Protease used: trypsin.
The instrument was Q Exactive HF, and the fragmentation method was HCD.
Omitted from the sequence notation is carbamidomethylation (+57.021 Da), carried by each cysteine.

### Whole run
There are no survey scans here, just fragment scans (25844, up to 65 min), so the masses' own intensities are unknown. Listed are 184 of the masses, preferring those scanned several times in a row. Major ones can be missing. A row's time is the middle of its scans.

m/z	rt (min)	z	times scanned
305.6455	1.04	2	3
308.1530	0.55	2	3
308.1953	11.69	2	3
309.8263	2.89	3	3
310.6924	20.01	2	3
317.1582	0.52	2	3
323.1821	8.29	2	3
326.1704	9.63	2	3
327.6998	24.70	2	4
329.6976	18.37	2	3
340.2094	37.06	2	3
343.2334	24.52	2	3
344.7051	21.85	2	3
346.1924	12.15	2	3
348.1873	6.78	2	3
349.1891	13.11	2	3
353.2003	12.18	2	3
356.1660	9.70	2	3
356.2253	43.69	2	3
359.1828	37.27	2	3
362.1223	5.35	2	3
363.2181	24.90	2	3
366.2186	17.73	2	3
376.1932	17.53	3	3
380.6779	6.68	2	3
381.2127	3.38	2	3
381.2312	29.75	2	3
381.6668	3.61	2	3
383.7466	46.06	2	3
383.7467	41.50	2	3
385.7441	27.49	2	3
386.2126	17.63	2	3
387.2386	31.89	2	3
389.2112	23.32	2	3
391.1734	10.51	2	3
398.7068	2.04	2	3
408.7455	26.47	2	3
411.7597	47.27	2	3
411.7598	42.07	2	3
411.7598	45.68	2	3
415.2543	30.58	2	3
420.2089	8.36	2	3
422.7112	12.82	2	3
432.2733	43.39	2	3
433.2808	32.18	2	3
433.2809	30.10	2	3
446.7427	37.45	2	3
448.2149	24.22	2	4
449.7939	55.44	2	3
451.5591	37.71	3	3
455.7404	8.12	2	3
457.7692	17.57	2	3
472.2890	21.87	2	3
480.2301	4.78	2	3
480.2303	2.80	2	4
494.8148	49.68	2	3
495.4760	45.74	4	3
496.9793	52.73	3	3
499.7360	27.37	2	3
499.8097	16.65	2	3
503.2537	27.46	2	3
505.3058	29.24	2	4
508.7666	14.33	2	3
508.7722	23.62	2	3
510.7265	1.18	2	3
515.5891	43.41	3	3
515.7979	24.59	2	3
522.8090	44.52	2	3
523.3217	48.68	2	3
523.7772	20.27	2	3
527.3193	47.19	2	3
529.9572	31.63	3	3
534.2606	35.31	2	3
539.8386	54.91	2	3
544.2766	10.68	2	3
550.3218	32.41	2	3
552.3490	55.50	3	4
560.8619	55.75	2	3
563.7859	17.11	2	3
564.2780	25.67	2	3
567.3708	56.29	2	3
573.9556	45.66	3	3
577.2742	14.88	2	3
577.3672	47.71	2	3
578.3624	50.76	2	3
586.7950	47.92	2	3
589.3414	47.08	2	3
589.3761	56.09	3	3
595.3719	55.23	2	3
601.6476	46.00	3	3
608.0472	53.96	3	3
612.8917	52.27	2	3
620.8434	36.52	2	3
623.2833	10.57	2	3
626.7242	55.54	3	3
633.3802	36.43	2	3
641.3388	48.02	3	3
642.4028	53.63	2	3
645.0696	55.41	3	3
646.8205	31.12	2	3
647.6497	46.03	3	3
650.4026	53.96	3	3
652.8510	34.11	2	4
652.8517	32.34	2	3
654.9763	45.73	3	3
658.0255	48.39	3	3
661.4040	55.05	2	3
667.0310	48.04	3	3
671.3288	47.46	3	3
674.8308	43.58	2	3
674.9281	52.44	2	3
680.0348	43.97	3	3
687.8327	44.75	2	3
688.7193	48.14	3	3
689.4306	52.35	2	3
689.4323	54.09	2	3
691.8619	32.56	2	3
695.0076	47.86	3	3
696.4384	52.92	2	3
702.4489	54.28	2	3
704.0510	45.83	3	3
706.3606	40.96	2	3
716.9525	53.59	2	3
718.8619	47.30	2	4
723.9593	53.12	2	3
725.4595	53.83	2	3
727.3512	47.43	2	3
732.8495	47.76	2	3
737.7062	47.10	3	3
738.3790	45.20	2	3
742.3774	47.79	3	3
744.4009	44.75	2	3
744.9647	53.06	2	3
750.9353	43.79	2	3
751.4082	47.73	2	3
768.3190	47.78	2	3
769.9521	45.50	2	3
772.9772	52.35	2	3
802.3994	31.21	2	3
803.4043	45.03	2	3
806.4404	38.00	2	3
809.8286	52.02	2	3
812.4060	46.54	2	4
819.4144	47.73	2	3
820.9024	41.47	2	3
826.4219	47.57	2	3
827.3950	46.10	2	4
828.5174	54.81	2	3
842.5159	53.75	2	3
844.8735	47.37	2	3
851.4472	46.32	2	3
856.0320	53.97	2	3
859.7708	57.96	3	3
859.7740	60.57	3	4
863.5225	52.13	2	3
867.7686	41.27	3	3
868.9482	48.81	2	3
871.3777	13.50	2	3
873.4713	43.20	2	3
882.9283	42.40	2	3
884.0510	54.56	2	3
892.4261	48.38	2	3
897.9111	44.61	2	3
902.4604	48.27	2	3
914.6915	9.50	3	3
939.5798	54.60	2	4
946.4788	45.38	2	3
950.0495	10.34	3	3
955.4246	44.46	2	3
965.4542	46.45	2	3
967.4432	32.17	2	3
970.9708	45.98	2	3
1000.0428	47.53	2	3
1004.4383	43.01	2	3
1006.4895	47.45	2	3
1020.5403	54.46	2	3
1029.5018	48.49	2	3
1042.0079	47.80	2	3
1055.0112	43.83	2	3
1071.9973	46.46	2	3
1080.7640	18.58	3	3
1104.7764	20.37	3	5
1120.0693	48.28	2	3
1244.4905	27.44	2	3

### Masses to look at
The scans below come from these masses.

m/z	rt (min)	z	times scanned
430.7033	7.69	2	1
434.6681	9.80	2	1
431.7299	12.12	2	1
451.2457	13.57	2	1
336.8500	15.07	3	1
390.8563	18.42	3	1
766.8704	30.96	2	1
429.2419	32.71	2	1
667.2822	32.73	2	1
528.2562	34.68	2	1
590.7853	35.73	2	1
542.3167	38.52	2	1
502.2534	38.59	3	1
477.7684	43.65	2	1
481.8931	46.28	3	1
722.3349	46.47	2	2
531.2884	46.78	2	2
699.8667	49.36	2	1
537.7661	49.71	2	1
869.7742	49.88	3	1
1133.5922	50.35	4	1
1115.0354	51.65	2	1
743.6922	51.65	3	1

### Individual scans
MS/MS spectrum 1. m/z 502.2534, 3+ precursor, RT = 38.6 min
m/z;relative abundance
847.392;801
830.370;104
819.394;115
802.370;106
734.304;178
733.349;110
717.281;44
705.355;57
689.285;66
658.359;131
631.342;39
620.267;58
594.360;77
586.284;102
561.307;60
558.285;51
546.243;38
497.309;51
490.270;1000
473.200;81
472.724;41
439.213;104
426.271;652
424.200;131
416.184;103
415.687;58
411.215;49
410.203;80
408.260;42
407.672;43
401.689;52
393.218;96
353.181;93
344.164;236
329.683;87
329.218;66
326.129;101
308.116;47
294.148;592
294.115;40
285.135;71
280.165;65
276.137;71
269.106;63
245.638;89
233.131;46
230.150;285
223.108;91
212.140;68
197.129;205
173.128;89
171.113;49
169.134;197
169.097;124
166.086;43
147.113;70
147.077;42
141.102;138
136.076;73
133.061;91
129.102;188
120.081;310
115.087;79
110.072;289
Fragment matches: y1 +K at 147.11, y2 +M(ox) at 294.15, y3 +V at 393.22, y4 +P at 490.27, y4(2+) at 245.64, y5 +A at 561.31, y6 +P at 658.36, y6(2+) at 329.68, b2 +IG at 171.11, b4 +MH at 439.21, b5 +F at 586.28, b6 +F at 733.35, b7 +N at 847.39, b7(2+) at 424.20, b8(2+) +P at 472.72, y1-18 at 129.10, y2-64 at 230.15, y2-18 at 276.14, y3-64 at 329.22, y4-64 at 426.27, y5-64 at 497.31, y6-64 at 594.36, b7-17 at 830.37, b7-17(2+) at 415.69, a4 at 411.22, a5 at 558.29, a6 at 705.36, a7 at 819.39, int PA-28 at 141.10, int PA at 169.10, int PV-28 at 169.13, int PV at 197.13, int MH at 269.11, int HF at 285.14, int GMH at 326.13, int PVM(ox) at 344.16, int GMHF at 473.20, int HFFN at 546.24, Imm-H at 110.07, Imm-F at 120.08
Possible identities:
1. IGMHFFNPAPVM(ox)K - confident

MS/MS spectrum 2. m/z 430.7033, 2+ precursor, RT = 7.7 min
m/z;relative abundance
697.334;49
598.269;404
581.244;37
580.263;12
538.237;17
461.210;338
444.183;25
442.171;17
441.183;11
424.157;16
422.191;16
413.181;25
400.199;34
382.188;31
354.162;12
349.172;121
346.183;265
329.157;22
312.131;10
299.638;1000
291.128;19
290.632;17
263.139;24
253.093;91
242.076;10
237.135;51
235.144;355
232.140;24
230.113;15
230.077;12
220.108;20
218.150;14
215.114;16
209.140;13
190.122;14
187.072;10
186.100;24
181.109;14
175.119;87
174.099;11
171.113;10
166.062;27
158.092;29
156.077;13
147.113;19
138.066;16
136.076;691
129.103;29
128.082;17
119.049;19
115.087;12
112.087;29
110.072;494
Fragment matches: y1 +R at 175.12, y2 +G at 232.14, y3 +N at 346.18, y4 +D at 461.21, y5 +H at 598.27, y5(2+) at 299.64, y6 +V at 697.33, y6(2+) at 349.17, b2 +YV at 263.14, b3 +H at 400.20, y1-17 at 158.09, y2-17 at 215.11, y3-17 at 329.16, y4-17 at 444.18, y5-18 at 580.26, y5-17 at 581.24, y5-18(2+) at 290.63, y5-17(2+) at 291.13, b3-18 at 382.19, a2 at 235.14, prec-17(2+) at 422.19, int VH-28 at 209.14, int DN at 230.08, int VH at 237.14, int HD at 253.09, int HDNG at 424.16, Imm-H at 110.07, Imm-R-17 at 112.09, Imm-Y at 136.08
Possible identities:
1. YVHDNGR - confident

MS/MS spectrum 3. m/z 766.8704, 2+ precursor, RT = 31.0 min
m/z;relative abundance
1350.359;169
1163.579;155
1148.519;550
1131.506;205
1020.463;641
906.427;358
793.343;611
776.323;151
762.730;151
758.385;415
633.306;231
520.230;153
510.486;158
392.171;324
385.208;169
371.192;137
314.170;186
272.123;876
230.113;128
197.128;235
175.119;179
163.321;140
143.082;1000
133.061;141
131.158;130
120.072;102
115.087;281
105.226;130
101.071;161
Fragment matches: y1 +R at 175.12, y3 +CG at 392.17, y4 +Q at 520.23, y5 +L at 633.31, y6 +C at 793.34, y7 +I at 906.43, y8 +N at 1020.46, y9 +Q at 1148.52, b2 +AA at 143.08, b3 +E at 272.12, b4 +I at 385.21, y6-17 at 776.32, y9-17 at 1131.51, a2 at 115.09, int AEI at 314.17, int EIQ at 371.19, Imm-Q at 101.07
Possible identities:
1. AAEIQNICLQCGR - confident

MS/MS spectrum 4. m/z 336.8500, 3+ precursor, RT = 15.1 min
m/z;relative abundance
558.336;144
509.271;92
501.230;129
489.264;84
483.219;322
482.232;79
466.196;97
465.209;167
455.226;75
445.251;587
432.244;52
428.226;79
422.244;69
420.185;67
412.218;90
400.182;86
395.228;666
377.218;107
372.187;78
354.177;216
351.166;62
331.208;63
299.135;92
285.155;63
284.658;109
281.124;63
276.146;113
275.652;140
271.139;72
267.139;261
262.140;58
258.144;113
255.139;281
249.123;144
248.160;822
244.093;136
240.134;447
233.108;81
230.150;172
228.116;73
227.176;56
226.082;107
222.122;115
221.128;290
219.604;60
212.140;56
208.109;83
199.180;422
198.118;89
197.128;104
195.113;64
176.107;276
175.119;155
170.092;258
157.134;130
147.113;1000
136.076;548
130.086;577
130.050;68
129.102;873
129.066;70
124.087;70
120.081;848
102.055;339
Fragment matches: y1 +K at 147.11, y2 +T at 248.16, y3 +F at 395.23, y3(2+) at 198.12, b2 +EK at 258.14, b3 +N at 372.19, b4 +E at 501.23, y1-18 at 129.10, y1-17 at 130.09, y3-18 at 377.22, b2-18 at 240.13, b3-18 at 354.18, b4-18 at 483.22, a1 at 102.06, a2 at 230.15, int FT-28 at 221.13, int NE-18 at 226.08, int NE at 244.09, int FT at 249.12, Imm-F at 120.08
Possible identities:
1. EKNEIFTK - confident

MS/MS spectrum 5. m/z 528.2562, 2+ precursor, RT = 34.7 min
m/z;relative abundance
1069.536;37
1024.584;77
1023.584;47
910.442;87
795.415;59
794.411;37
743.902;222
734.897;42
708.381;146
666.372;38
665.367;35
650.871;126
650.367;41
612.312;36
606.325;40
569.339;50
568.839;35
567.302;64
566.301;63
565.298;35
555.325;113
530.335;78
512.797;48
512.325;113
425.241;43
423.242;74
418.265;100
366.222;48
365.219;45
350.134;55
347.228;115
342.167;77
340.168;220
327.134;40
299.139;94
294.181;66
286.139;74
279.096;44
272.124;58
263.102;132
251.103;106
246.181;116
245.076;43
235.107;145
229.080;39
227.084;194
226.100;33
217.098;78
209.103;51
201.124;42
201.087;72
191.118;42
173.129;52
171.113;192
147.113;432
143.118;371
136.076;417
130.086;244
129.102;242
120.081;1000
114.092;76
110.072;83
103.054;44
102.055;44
Fragment matches: y1 +K at 147.11, y2 +F at 294.18, y3 +A at 365.22, y5 +AE at 565.30, b2 +FD at 263.10, y1-18 at 129.10, y1-17 at 130.09, a2 at 235.11, int AEA at 272.12, Imm-E at 102.06, Imm-F at 120.08
Possible identities:
1. FDEVAEAFK - confident

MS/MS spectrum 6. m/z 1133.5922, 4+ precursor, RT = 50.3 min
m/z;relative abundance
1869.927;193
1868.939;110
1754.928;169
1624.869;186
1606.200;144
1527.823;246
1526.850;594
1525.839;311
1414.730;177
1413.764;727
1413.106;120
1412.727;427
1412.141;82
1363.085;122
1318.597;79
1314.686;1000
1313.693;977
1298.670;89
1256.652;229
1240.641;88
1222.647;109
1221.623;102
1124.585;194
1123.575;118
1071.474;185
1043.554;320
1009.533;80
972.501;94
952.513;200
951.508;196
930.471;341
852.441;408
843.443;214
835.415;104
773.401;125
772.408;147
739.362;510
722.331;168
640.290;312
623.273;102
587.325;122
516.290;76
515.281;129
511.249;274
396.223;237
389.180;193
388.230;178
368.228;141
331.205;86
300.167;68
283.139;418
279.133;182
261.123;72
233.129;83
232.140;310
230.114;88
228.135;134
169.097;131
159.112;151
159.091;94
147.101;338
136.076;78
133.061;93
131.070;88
Fragment matches: none
Possible identities: unassigned

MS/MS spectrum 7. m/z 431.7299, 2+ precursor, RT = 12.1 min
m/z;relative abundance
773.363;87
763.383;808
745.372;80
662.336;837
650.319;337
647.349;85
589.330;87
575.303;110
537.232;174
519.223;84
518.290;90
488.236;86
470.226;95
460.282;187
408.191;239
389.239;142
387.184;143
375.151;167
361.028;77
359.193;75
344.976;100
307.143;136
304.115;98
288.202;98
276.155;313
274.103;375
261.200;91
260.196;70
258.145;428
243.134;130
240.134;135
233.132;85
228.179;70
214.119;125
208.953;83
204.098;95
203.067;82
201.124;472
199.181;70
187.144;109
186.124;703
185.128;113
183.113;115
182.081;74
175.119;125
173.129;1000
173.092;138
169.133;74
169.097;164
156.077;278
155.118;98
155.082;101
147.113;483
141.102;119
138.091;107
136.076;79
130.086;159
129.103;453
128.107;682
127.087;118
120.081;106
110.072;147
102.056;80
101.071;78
Fragment matches: y1 +K at 147.11, y2 +E at 276.16, y3 +L at 389.24, y4 +A at 460.28, y5 +D at 575.30, y6 +S at 662.34, y7 +T at 763.38, b2 +VT at 201.12, y1-18 at 129.10, y1-17 at 130.09, y2-18 at 258.15, y7-18 at 745.37, b2-18 at 183.11, a2 at 173.13, int AL at 185.13, int SD at 203.07, int LE at 243.13, int SDA at 274.10, int TSD at 304.12, int TSDA at 375.15, int SDAL at 387.18, Imm-E at 102.06
Possible identities:
1. VTSDALEK - confident

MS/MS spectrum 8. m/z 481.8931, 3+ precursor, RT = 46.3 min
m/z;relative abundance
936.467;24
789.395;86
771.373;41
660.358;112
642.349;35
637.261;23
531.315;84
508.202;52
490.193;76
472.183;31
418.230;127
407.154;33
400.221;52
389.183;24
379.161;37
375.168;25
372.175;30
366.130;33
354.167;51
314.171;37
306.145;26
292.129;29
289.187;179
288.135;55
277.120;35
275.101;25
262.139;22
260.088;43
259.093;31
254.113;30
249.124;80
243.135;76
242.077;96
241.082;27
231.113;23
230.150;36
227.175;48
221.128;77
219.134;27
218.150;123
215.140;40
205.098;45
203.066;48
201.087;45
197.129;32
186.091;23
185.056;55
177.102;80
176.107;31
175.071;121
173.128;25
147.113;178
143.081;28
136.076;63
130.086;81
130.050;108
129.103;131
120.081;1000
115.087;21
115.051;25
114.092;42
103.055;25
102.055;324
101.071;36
Fragment matches: y1 +K at 147.11, y2 +A at 218.15, y3 +A at 289.19, y4 +E at 418.23, y5 +L at 531.32, y6 +E at 660.36, y7 +E at 789.40, y8 +F at 936.47, b2 +DS at 203.07, b3 +G at 260.09, b4 +F at 407.15, b5 +T at 508.20, y1-18 at 129.10, y1-17 at 130.09, y4-18 at 400.22, y6-18 at 642.35, b2-18 at 185.06, b3-18 at 242.08, b5-18 at 490.19, b6-18 at 637.26, a2 at 175.07, a4 at 379.16, int AA-28 at 115.09, int AA at 143.08, int GF-28 at 177.10, int EA at 201.09, int GF at 205.10, int EL-28 at 215.14, int FT-28 at 221.13, int FT-18 at 231.11, int EE-18 at 241.08, int EL at 243.14, int FT at 249.12, int EE at 259.09, int FE at 277.12, int GFT-18 at 288.14, int SGF at 292.13, int GFT at 306.15, int LEA at 314.17, int EEL-18 at 354.17, int EEL at 372.18, Imm-E at 102.06, Imm-F at 120.08
Possible identities:
1. DSGFTFEELEAAK - confident

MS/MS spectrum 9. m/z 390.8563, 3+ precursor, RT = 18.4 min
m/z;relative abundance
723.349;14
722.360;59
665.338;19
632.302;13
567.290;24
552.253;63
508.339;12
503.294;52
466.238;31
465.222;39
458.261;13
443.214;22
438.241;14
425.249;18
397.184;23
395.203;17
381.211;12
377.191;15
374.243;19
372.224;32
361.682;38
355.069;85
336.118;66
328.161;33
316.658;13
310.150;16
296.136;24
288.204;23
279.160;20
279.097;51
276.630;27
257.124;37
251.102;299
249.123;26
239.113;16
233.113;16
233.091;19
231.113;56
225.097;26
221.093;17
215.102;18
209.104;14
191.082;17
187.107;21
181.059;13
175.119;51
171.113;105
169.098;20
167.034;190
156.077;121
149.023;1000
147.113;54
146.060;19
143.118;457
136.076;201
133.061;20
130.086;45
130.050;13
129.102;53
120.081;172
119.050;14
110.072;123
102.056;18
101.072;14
Fragment matches: y1 +H at 156.08, y2 +T at 257.12, y3 +A at 328.16, y4 +H at 465.22, y4(2+) at 233.11, y5 +S at 552.25, y5(2+) at 276.63, y6 +L at 665.34, y7 +G at 722.36, y7(2+) at 361.68, y8(2+) +Y at 443.21, b2 +AV at 171.11, y2-18 at 239.11, y3-18 at 310.15, a2 at 143.12, int SHA at 296.14, int DYG at 336.12, int GLSH at 395.20, int SHAT at 397.18, Imm-H at 110.07, Imm-Y at 136.08
Possible identities:
1. AVDYGLSHATH - confident

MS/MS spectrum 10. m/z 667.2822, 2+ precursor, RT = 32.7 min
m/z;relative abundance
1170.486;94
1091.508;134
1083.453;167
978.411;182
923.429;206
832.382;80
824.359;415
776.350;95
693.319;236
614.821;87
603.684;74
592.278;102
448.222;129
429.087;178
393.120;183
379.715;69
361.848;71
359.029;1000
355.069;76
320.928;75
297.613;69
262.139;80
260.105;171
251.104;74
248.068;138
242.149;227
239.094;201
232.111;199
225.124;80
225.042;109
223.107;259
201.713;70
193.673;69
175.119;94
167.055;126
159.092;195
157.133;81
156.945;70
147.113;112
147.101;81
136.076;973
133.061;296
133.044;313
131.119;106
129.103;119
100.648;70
Fragment matches: y1 +K at 147.11, y2 +D at 262.14, y3 +W at 448.22, y5 +GS at 592.28, y6 +T at 693.32, y7 +M at 824.36, y8 +V at 923.43, y9 +C at 1083.45, y10 +S at 1170.49, b2 +YS at 251.10, y1-18 at 129.10, b3-18 at 393.12, a2 at 223.11, int CV-28 at 232.11, int SC at 248.07, int CV at 260.11, Imm-C(cam) at 133.04, Imm-Y at 136.08, Imm-W at 159.09
Possible identities:
1. YSCVMTGSWDK - confident

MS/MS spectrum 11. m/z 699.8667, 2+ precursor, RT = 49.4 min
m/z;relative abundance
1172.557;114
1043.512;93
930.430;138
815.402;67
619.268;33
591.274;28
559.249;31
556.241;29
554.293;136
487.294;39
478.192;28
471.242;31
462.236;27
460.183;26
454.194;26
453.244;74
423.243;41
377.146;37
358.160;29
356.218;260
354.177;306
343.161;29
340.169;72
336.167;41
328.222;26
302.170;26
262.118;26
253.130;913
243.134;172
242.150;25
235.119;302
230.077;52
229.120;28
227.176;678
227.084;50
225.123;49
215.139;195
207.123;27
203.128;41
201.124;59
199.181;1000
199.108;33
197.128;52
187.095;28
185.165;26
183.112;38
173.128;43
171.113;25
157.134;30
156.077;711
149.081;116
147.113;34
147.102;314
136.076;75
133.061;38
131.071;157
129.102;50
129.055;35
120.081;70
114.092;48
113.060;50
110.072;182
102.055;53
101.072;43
Fragment matches: y1 +H at 156.08, y2 +P at 253.13, y3 +T at 354.18, y4 +V at 453.24, y5 +T at 554.29, y7 +NF at 815.40, y8 +D at 930.43, y9 +L at 1043.51, y10 +E at 1172.56, b2 +LL at 227.18, b3 +E at 356.22, y2-18 at 235.12, y3-18 at 336.17, a2 at 199.18, a3 at 328.22, int TP-28 at 171.11, int TV-28 at 173.13, int TV-18 at 183.11, int TP at 199.11, int TV at 201.12, int LE-28 at 215.14, int LE-18 at 225.12, int LD at 229.12, int DN at 230.08, int LE at 243.13, int NF at 262.12, int TVT at 302.17, int LDN at 343.16, int ELD at 358.16, int DNF at 377.15, int NFTV at 462.24, int LELD at 471.24, int DNFT at 478.19, Imm-E at 102.06, Imm-H at 110.07, Imm-F at 120.08
Possible identities:
1. LLELDNFTVTPH - confident

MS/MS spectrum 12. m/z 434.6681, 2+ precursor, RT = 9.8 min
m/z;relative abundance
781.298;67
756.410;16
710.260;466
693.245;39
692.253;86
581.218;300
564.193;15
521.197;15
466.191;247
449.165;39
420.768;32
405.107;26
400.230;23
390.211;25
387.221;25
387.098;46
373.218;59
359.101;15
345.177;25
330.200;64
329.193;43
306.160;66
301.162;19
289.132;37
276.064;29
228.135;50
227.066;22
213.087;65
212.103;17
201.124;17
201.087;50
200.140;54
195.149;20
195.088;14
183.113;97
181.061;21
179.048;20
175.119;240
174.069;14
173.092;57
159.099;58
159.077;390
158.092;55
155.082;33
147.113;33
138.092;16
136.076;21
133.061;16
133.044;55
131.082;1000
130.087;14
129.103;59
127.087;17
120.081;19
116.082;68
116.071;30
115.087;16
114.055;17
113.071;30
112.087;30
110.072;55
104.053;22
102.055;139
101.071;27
Fragment matches: none
Possible identities: no peptide assigned

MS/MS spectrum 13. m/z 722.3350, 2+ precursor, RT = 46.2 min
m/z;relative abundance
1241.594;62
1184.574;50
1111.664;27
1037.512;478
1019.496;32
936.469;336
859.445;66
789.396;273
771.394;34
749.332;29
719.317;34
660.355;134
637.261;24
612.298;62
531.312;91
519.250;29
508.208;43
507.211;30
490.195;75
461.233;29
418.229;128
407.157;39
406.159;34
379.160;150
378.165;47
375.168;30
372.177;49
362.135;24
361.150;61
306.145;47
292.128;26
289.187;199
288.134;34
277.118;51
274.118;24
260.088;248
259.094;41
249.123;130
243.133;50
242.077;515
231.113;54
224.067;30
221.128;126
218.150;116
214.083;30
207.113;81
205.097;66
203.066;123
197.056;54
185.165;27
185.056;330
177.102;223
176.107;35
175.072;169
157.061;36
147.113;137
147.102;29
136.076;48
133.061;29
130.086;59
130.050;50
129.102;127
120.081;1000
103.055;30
The same neutral mass as scan 8, at another charge and at about the same time. Recurring here: scan 8's y1, y2, y3, y4, y5, y6, y7 and y8.
Fragment matches: y1 +K at 147.11, y2 +A at 218.15, y3 +A at 289.19, y4 +E at 418.23, y5 +L at 531.31, y6 +E at 660.36, y7 +E at 789.40, y8 +F at 936.47, y9 +T at 1037.51, y10 +F at 1184.57, y11 +G at 1241.59, b2 +DS at 203.07, b3 +G at 260.09, b4 +F at 407.16, b5 +T at 508.21, y1-18 at 129.10, y1-17 at 130.09, y7-18 at 771.39, y9-18 at 1019.50, y11-18(2+) at 612.30, b2-18 at 185.06, b3-18 at 242.08, b5-18 at 490.20, b6-18 at 637.26, a2 at 175.07, a4 at 379.16, int GF-28 at 177.10, int GF at 205.10, int FT-28 at 221.13, int FT-18 at 231.11, int EL at 243.13, int FT at 249.12, int EE at 259.09, int SGF-18 at 274.12, int FE at 277.12, int GFT-18 at 288.13, int SGF at 292.13, int GFT at 306.15, int EEL at 372.18, int TFE at 378.17, int FEE at 406.16, int TFEE at 507.21, Imm-F at 120.08
Possible identities:
1. DSGFTFEELEAAK - confident

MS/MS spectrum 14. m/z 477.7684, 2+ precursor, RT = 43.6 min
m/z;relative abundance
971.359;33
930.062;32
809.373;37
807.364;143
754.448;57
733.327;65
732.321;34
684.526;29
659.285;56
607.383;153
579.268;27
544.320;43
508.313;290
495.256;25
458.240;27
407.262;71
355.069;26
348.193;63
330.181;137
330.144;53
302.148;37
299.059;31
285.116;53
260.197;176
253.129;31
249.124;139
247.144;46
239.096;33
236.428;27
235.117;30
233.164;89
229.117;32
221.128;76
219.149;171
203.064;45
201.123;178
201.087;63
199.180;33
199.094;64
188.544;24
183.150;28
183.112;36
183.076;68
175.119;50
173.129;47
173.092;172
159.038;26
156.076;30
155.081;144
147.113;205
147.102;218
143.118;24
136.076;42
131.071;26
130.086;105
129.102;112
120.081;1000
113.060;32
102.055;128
Fragment matches: y1 +K at 147.11, y2 +I at 260.20, y3 +F at 407.26, y4 +T at 508.31, y5 +V at 607.38, y6 +F at 754.45, b2 +EA at 201.09, y1-18 at 129.10, y1-17 at 130.09, b2-18 at 183.08, b3-18 at 330.14, a1 at 102.06, a2 at 173.09, int VT-28 at 173.13, int VT-18 at 183.11, int VT at 201.12, int FV-28 at 219.15, int TF-28 at 221.13, int FV at 247.14, int TF at 249.12, int FVT-18 at 330.18, int FVT at 348.19, Imm-F at 120.08
Possible identities:
1. EAFVTFIK - confident

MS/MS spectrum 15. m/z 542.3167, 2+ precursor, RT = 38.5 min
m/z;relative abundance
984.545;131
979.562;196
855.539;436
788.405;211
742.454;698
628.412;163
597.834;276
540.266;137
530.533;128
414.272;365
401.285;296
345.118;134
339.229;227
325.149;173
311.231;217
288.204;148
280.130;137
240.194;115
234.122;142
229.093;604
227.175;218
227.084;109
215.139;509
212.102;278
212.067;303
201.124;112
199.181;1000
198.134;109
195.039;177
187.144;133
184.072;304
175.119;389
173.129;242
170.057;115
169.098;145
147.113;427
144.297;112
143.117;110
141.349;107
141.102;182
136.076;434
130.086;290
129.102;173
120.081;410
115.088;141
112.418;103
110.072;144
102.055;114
Fragment matches: y1 +R at 175.12, y2 +L at 288.20, y3 +L at 401.29, y5 +NI at 628.41, y6 +N at 742.45, y7 +L at 855.54, b2 +NN at 229.09, b2-17 at 212.07, b3-17 at 325.15
Possible identities:
1. NNLNNILLR - confident

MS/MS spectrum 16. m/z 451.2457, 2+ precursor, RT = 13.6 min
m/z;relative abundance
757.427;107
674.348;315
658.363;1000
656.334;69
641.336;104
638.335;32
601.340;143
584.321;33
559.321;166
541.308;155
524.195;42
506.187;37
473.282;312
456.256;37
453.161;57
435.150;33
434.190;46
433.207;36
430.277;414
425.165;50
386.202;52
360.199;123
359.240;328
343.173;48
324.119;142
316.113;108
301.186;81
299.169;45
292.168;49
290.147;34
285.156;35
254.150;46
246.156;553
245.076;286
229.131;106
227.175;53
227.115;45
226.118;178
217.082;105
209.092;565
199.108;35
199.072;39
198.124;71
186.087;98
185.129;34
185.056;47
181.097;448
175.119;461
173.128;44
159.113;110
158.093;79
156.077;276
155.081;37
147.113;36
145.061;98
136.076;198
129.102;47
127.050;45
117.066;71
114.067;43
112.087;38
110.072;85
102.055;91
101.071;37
Fragment matches: y1 +R at 175.12, y2 +A at 246.16, y3 +N at 360.20, y4 +L at 473.28, y5 +Q at 601.34, y6 +G at 658.36, y7 +V at 757.43, b2 +GS at 145.06, b7 at 656.33, y1-17 at 158.09, y2-17 at 229.13, y3-17 at 343.17, y4-17 at 456.26, y6-17 at 641.34, b2-18 at 127.05, b3-18 at 226.12, a2 at 117.07, int GQ at 186.09, int VGQ at 285.16, int GQL at 299.17, Imm-Q at 101.07, Imm-R-17 at 112.09
Possible identities:
1. GSVGQLNAR - confident

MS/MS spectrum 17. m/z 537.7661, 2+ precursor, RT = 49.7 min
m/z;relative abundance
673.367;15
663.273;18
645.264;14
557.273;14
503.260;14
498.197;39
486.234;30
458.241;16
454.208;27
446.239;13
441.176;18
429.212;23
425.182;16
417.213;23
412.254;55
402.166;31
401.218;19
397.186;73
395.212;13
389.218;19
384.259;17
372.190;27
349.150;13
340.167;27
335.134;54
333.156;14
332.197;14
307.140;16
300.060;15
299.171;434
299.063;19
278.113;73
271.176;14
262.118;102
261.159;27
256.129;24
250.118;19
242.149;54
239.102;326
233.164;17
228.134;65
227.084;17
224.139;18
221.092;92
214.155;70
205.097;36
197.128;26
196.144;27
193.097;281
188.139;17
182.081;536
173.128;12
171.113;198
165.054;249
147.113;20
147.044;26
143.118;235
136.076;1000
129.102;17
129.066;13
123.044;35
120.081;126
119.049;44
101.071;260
Fragment matches: y1 +Y at 182.08, y2 +G at 239.10, y3 +Y at 402.17, y6 +FGG at 663.27, b2 +AV at 171.11, b3 +Q at 299.17, b4 +I at 412.25, b7 +FGG at 673.37, y2-18 at 221.09, y4-18 at 441.18, a2 at 143.12, a3 at 271.18, a4 at 384.26, int FG at 205.10, int QI-28 at 214.16, int VQ at 228.13, int IF-28 at 233.16, int QI at 242.15, int IF at 261.16, int FGG at 262.12, int GGY at 278.11, int GGYG at 335.13, int QIF at 389.22, int FGGY at 425.18, int QIFG at 446.24, Imm-Q at 101.07, Imm-F at 120.08, Imm-Y at 136.08
Possible identities:
1. AVQIFGGYGY - confident

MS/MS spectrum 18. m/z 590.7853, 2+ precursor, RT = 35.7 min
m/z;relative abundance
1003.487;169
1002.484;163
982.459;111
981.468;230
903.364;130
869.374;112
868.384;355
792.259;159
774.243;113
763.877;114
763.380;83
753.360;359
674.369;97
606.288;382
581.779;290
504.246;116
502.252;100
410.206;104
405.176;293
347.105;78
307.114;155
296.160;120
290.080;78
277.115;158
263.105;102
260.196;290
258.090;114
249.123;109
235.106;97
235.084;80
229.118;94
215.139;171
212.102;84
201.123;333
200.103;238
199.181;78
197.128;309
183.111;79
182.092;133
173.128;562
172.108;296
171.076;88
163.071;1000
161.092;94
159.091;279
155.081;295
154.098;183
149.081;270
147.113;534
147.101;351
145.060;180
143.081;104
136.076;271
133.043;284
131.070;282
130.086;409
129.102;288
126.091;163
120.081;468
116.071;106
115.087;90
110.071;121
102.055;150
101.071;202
Fragment matches: y1 +K at 147.11, y2 +I at 260.20, y5 +GCE at 606.29, y6 +F at 753.36, y7 +D at 868.38, y8 +L at 981.47, b2 +QA at 200.10, y1-18 at 129.10, y1-17 at 130.09, b2-18 at 182.09, b3-17 at 296.16, b4-18 at 410.21, b8-18 at 903.36, a1 at 101.07, a2 at 172.11, prec-18(2+) at 581.78, Imm-E at 102.06, Imm-F at 120.08, Imm-C(cam) at 133.04
Possible identities:
1. QALDFGCEIK - confident

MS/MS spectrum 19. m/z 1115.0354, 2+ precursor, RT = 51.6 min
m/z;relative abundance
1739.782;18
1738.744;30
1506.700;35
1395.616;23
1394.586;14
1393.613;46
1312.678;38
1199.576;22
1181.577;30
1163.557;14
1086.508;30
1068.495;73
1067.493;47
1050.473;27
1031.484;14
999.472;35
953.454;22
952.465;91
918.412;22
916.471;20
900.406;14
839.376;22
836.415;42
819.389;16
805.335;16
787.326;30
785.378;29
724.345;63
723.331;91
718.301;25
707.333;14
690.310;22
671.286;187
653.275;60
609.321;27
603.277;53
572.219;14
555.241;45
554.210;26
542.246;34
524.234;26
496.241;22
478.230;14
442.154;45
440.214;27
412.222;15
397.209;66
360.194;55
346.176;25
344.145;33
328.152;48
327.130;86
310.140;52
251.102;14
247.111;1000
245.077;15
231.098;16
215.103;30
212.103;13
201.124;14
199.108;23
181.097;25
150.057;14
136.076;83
Fragment matches: y1 +M at 150.06, y2 +P at 247.11, y3 +I at 360.19, b2 +VD at 215.10, b3 +E at 344.15, b5 +PT at 542.25, b6 +E at 671.29, b8 +PA at 839.38, b9 +L at 952.47, b10 +D at 1067.49, b13 +PND at 1393.61, b14 +L at 1506.70, b5-18 at 524.23, b6-18 at 653.28, b16-17 at 1739.78, int PT-18 at 181.10, int PT at 199.11, int SI at 201.12, int PN at 212.10, int TE at 231.10, int DE at 245.08, int YS at 251.10, int EPT-18 at 310.14, int DPN at 327.13, int EPT at 328.15, int PALD at 397.21, int LDPN at 440.21, int DPND at 442.15, int PTEPA at 496.24, int PNDLY at 603.28, int PTEPAL at 609.32, int PNDLYS at 690.31, Imm-Y at 136.08
Possible identities:
1. VDEPTEPALDPNDLYSIIPM - confident

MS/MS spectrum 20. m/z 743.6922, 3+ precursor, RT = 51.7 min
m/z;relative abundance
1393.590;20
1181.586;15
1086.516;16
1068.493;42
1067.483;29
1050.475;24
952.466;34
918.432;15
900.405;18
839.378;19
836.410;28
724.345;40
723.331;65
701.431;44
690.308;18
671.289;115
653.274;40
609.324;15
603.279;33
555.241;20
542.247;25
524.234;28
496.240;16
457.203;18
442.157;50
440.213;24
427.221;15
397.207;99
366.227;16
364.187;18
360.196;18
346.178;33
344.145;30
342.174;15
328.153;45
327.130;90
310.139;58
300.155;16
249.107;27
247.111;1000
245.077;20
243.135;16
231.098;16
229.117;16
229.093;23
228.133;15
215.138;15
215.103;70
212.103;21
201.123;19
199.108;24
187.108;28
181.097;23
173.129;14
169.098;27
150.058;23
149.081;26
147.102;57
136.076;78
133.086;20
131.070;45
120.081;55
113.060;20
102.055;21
The same neutral mass as scan 19, at another charge and at about the same time. Recurring here: scan 19's b5, b6, b8, b9, b10, y1, y2 and y3.
Fragment matches: y1 +M at 150.06, y2 +P at 247.11, y3 +I at 360.20, b2 +VD at 215.10, b3 +E at 344.15, b5 +PT at 542.25, b6 +E at 671.29, b8 +PA at 839.38, b9 +L at 952.47, b10 +D at 1067.48, b5-18 at 524.23, b6-18 at 653.27, a2 at 187.11, int PA at 169.10, int SI-28 at 173.13, int PT-18 at 181.10, int PT at 199.11, int SI at 201.12, int PN at 212.10, int LD at 229.12, int TE at 231.10, int DE at 245.08, int ALD at 300.16, int EPT-18 at 310.14, int DPN at 327.13, int EPT at 328.15, int LYS-18 at 346.18, int LYS at 364.19, int PALD at 397.21, int LDPN at 440.21, int DPND at 442.16, int PTEPA at 496.24, int PNDLY at 603.28, int PTEPAL at 609.32, int PNDLYS at 690.31, Imm-E at 102.06, Imm-Y at 136.08
Possible identities:
1. VDEPTEPALDPNDLYSIIPM - confident

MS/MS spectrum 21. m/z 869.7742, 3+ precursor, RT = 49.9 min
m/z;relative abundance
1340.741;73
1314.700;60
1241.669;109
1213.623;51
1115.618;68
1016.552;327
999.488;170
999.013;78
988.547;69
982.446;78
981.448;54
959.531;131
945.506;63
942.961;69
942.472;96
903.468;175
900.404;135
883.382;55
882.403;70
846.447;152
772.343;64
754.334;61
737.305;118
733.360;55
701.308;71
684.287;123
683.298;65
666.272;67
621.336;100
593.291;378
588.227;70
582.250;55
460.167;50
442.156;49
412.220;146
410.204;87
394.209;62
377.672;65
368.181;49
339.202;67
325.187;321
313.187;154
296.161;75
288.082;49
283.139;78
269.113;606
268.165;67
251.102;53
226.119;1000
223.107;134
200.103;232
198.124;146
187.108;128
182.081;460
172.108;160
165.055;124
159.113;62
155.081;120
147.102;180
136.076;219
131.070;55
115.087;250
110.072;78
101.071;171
Fragment matches: y1 +Y at 182.08, y2 +S at 269.11, y3 +V at 368.18, y5 +PQ at 593.29, y11 at 1213.62, b2 +QA at 200.10, b3 +I at 313.19, b7 at 701.31, b8 +A at 772.34, b9 +Q at 900.40, y2-18 at 251.10, b3-17 at 296.16, b4-18 at 410.20, b6-18 at 582.25, b7-18 at 683.30, b7-17 at 684.29, b8-18 at 754.33, b9-18 at 882.40, b9-17 at 883.38, b10-17 at 982.45, b19-18(2+) at 942.47, b19-17(2+) at 942.96, b20-18(2+) at 999.01, a1 at 101.07, a2 at 172.11, int GP at 155.08, int VS-28 at 159.11, int VS at 187.11, int PQ-28 at 198.12, int PQ at 226.12, int GLP at 268.17, int GPQ at 283.14, int DGD at 288.08, int PQV at 325.19, int PQI at 339.20, int PQVS at 412.22, Imm-H at 110.07, Imm-Y at 136.08
Possible identities:
1. QAIDGDTAQVGPQIAEHLGLPQVSY - probable

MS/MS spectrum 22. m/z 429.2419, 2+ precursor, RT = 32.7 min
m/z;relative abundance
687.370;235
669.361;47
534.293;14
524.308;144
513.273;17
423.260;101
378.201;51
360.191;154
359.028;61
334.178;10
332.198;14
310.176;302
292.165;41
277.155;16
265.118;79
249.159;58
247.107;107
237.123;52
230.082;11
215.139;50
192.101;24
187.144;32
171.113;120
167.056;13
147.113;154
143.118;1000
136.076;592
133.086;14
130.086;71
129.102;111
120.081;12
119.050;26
Fragment matches: y1 +K at 147.11, y2 +Y at 310.18, y3 +L at 423.26, y4 +T at 524.31, y5 +Y at 687.37, b2 +GL at 171.11, b3 +Y at 334.18, y1-18 at 129.10, y1-17 at 130.09, y2-18 at 292.17, y5-18 at 669.36, a2 at 143.12, int TL-28 at 187.14, int TL at 215.14, int YT-28 at 237.12, int YT-18 at 247.11, int LY-28 at 249.16, int YT at 265.12, int LY at 277.16, int LYT-18 at 360.19, int LYT at 378.20, Imm-Y at 136.08
Possible identities:
1. GLYTLYK - confident

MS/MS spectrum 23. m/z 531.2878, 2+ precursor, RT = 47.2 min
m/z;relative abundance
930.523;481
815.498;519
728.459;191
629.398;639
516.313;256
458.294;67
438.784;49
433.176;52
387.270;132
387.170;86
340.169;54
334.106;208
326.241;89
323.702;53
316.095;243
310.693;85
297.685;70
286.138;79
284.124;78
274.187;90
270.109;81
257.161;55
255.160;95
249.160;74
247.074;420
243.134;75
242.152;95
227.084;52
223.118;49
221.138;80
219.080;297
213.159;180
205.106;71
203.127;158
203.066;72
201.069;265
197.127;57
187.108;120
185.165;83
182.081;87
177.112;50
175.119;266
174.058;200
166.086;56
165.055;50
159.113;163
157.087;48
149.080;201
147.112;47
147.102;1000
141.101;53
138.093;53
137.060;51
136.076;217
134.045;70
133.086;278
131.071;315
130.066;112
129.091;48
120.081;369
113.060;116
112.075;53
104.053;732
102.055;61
Fragment matches: y1 +R at 175.12, y2 +V at 274.19, y3 +L at 387.27, y4 +E at 516.31, y5 +L at 629.40, y6 +V at 728.46, y7 +S at 815.50, y8 +D at 930.52, b2 +MD at 247.07, b3 +S at 334.11, b4 +V at 433.18, y2-17 at 257.16, b3-18 at 316.10, a2 at 219.08, int SV-28 at 159.11, int VL-28 at 185.17, int SV at 187.11, int DS at 203.07, int VL at 213.16, int LE at 243.13, Imm-E at 102.06, Imm-M at 104.05
Possible identities:
1. MDSVLELVR - confident

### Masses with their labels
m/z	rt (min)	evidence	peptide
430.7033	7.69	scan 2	YVHDNGR
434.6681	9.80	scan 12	unknown
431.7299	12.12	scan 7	VTSDALEK
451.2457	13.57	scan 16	GSVGQLNAR
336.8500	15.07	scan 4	EKNEIFTK
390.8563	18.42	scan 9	AVDYGLSHATH
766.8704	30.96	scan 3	AAEIQNICLQCGR
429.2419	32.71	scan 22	GLYTLYK
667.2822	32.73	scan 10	YSCVMTGSWDK
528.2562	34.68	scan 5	FDEVAEAFK
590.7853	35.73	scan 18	QALDFGCEIK
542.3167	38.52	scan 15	NNLNNILLR
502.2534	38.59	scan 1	IGMHFFNPAPVM(ox)K
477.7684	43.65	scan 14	EAFVTFIK
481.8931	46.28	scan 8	DSGFTFEELEAAK
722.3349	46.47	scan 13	DSGFTFEELEAAK
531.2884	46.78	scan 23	MDSVLELVR
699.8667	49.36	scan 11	LLELDNFTVTPH
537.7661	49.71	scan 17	AVQIFGGYGY
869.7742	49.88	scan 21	QAIDGDTAQVGPQIAEHLGLPQVSY
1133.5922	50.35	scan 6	unknown
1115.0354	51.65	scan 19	VDEPTEPALDPNDLYSIIPM
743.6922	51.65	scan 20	VDEPTEPALDPNDLYSIIPM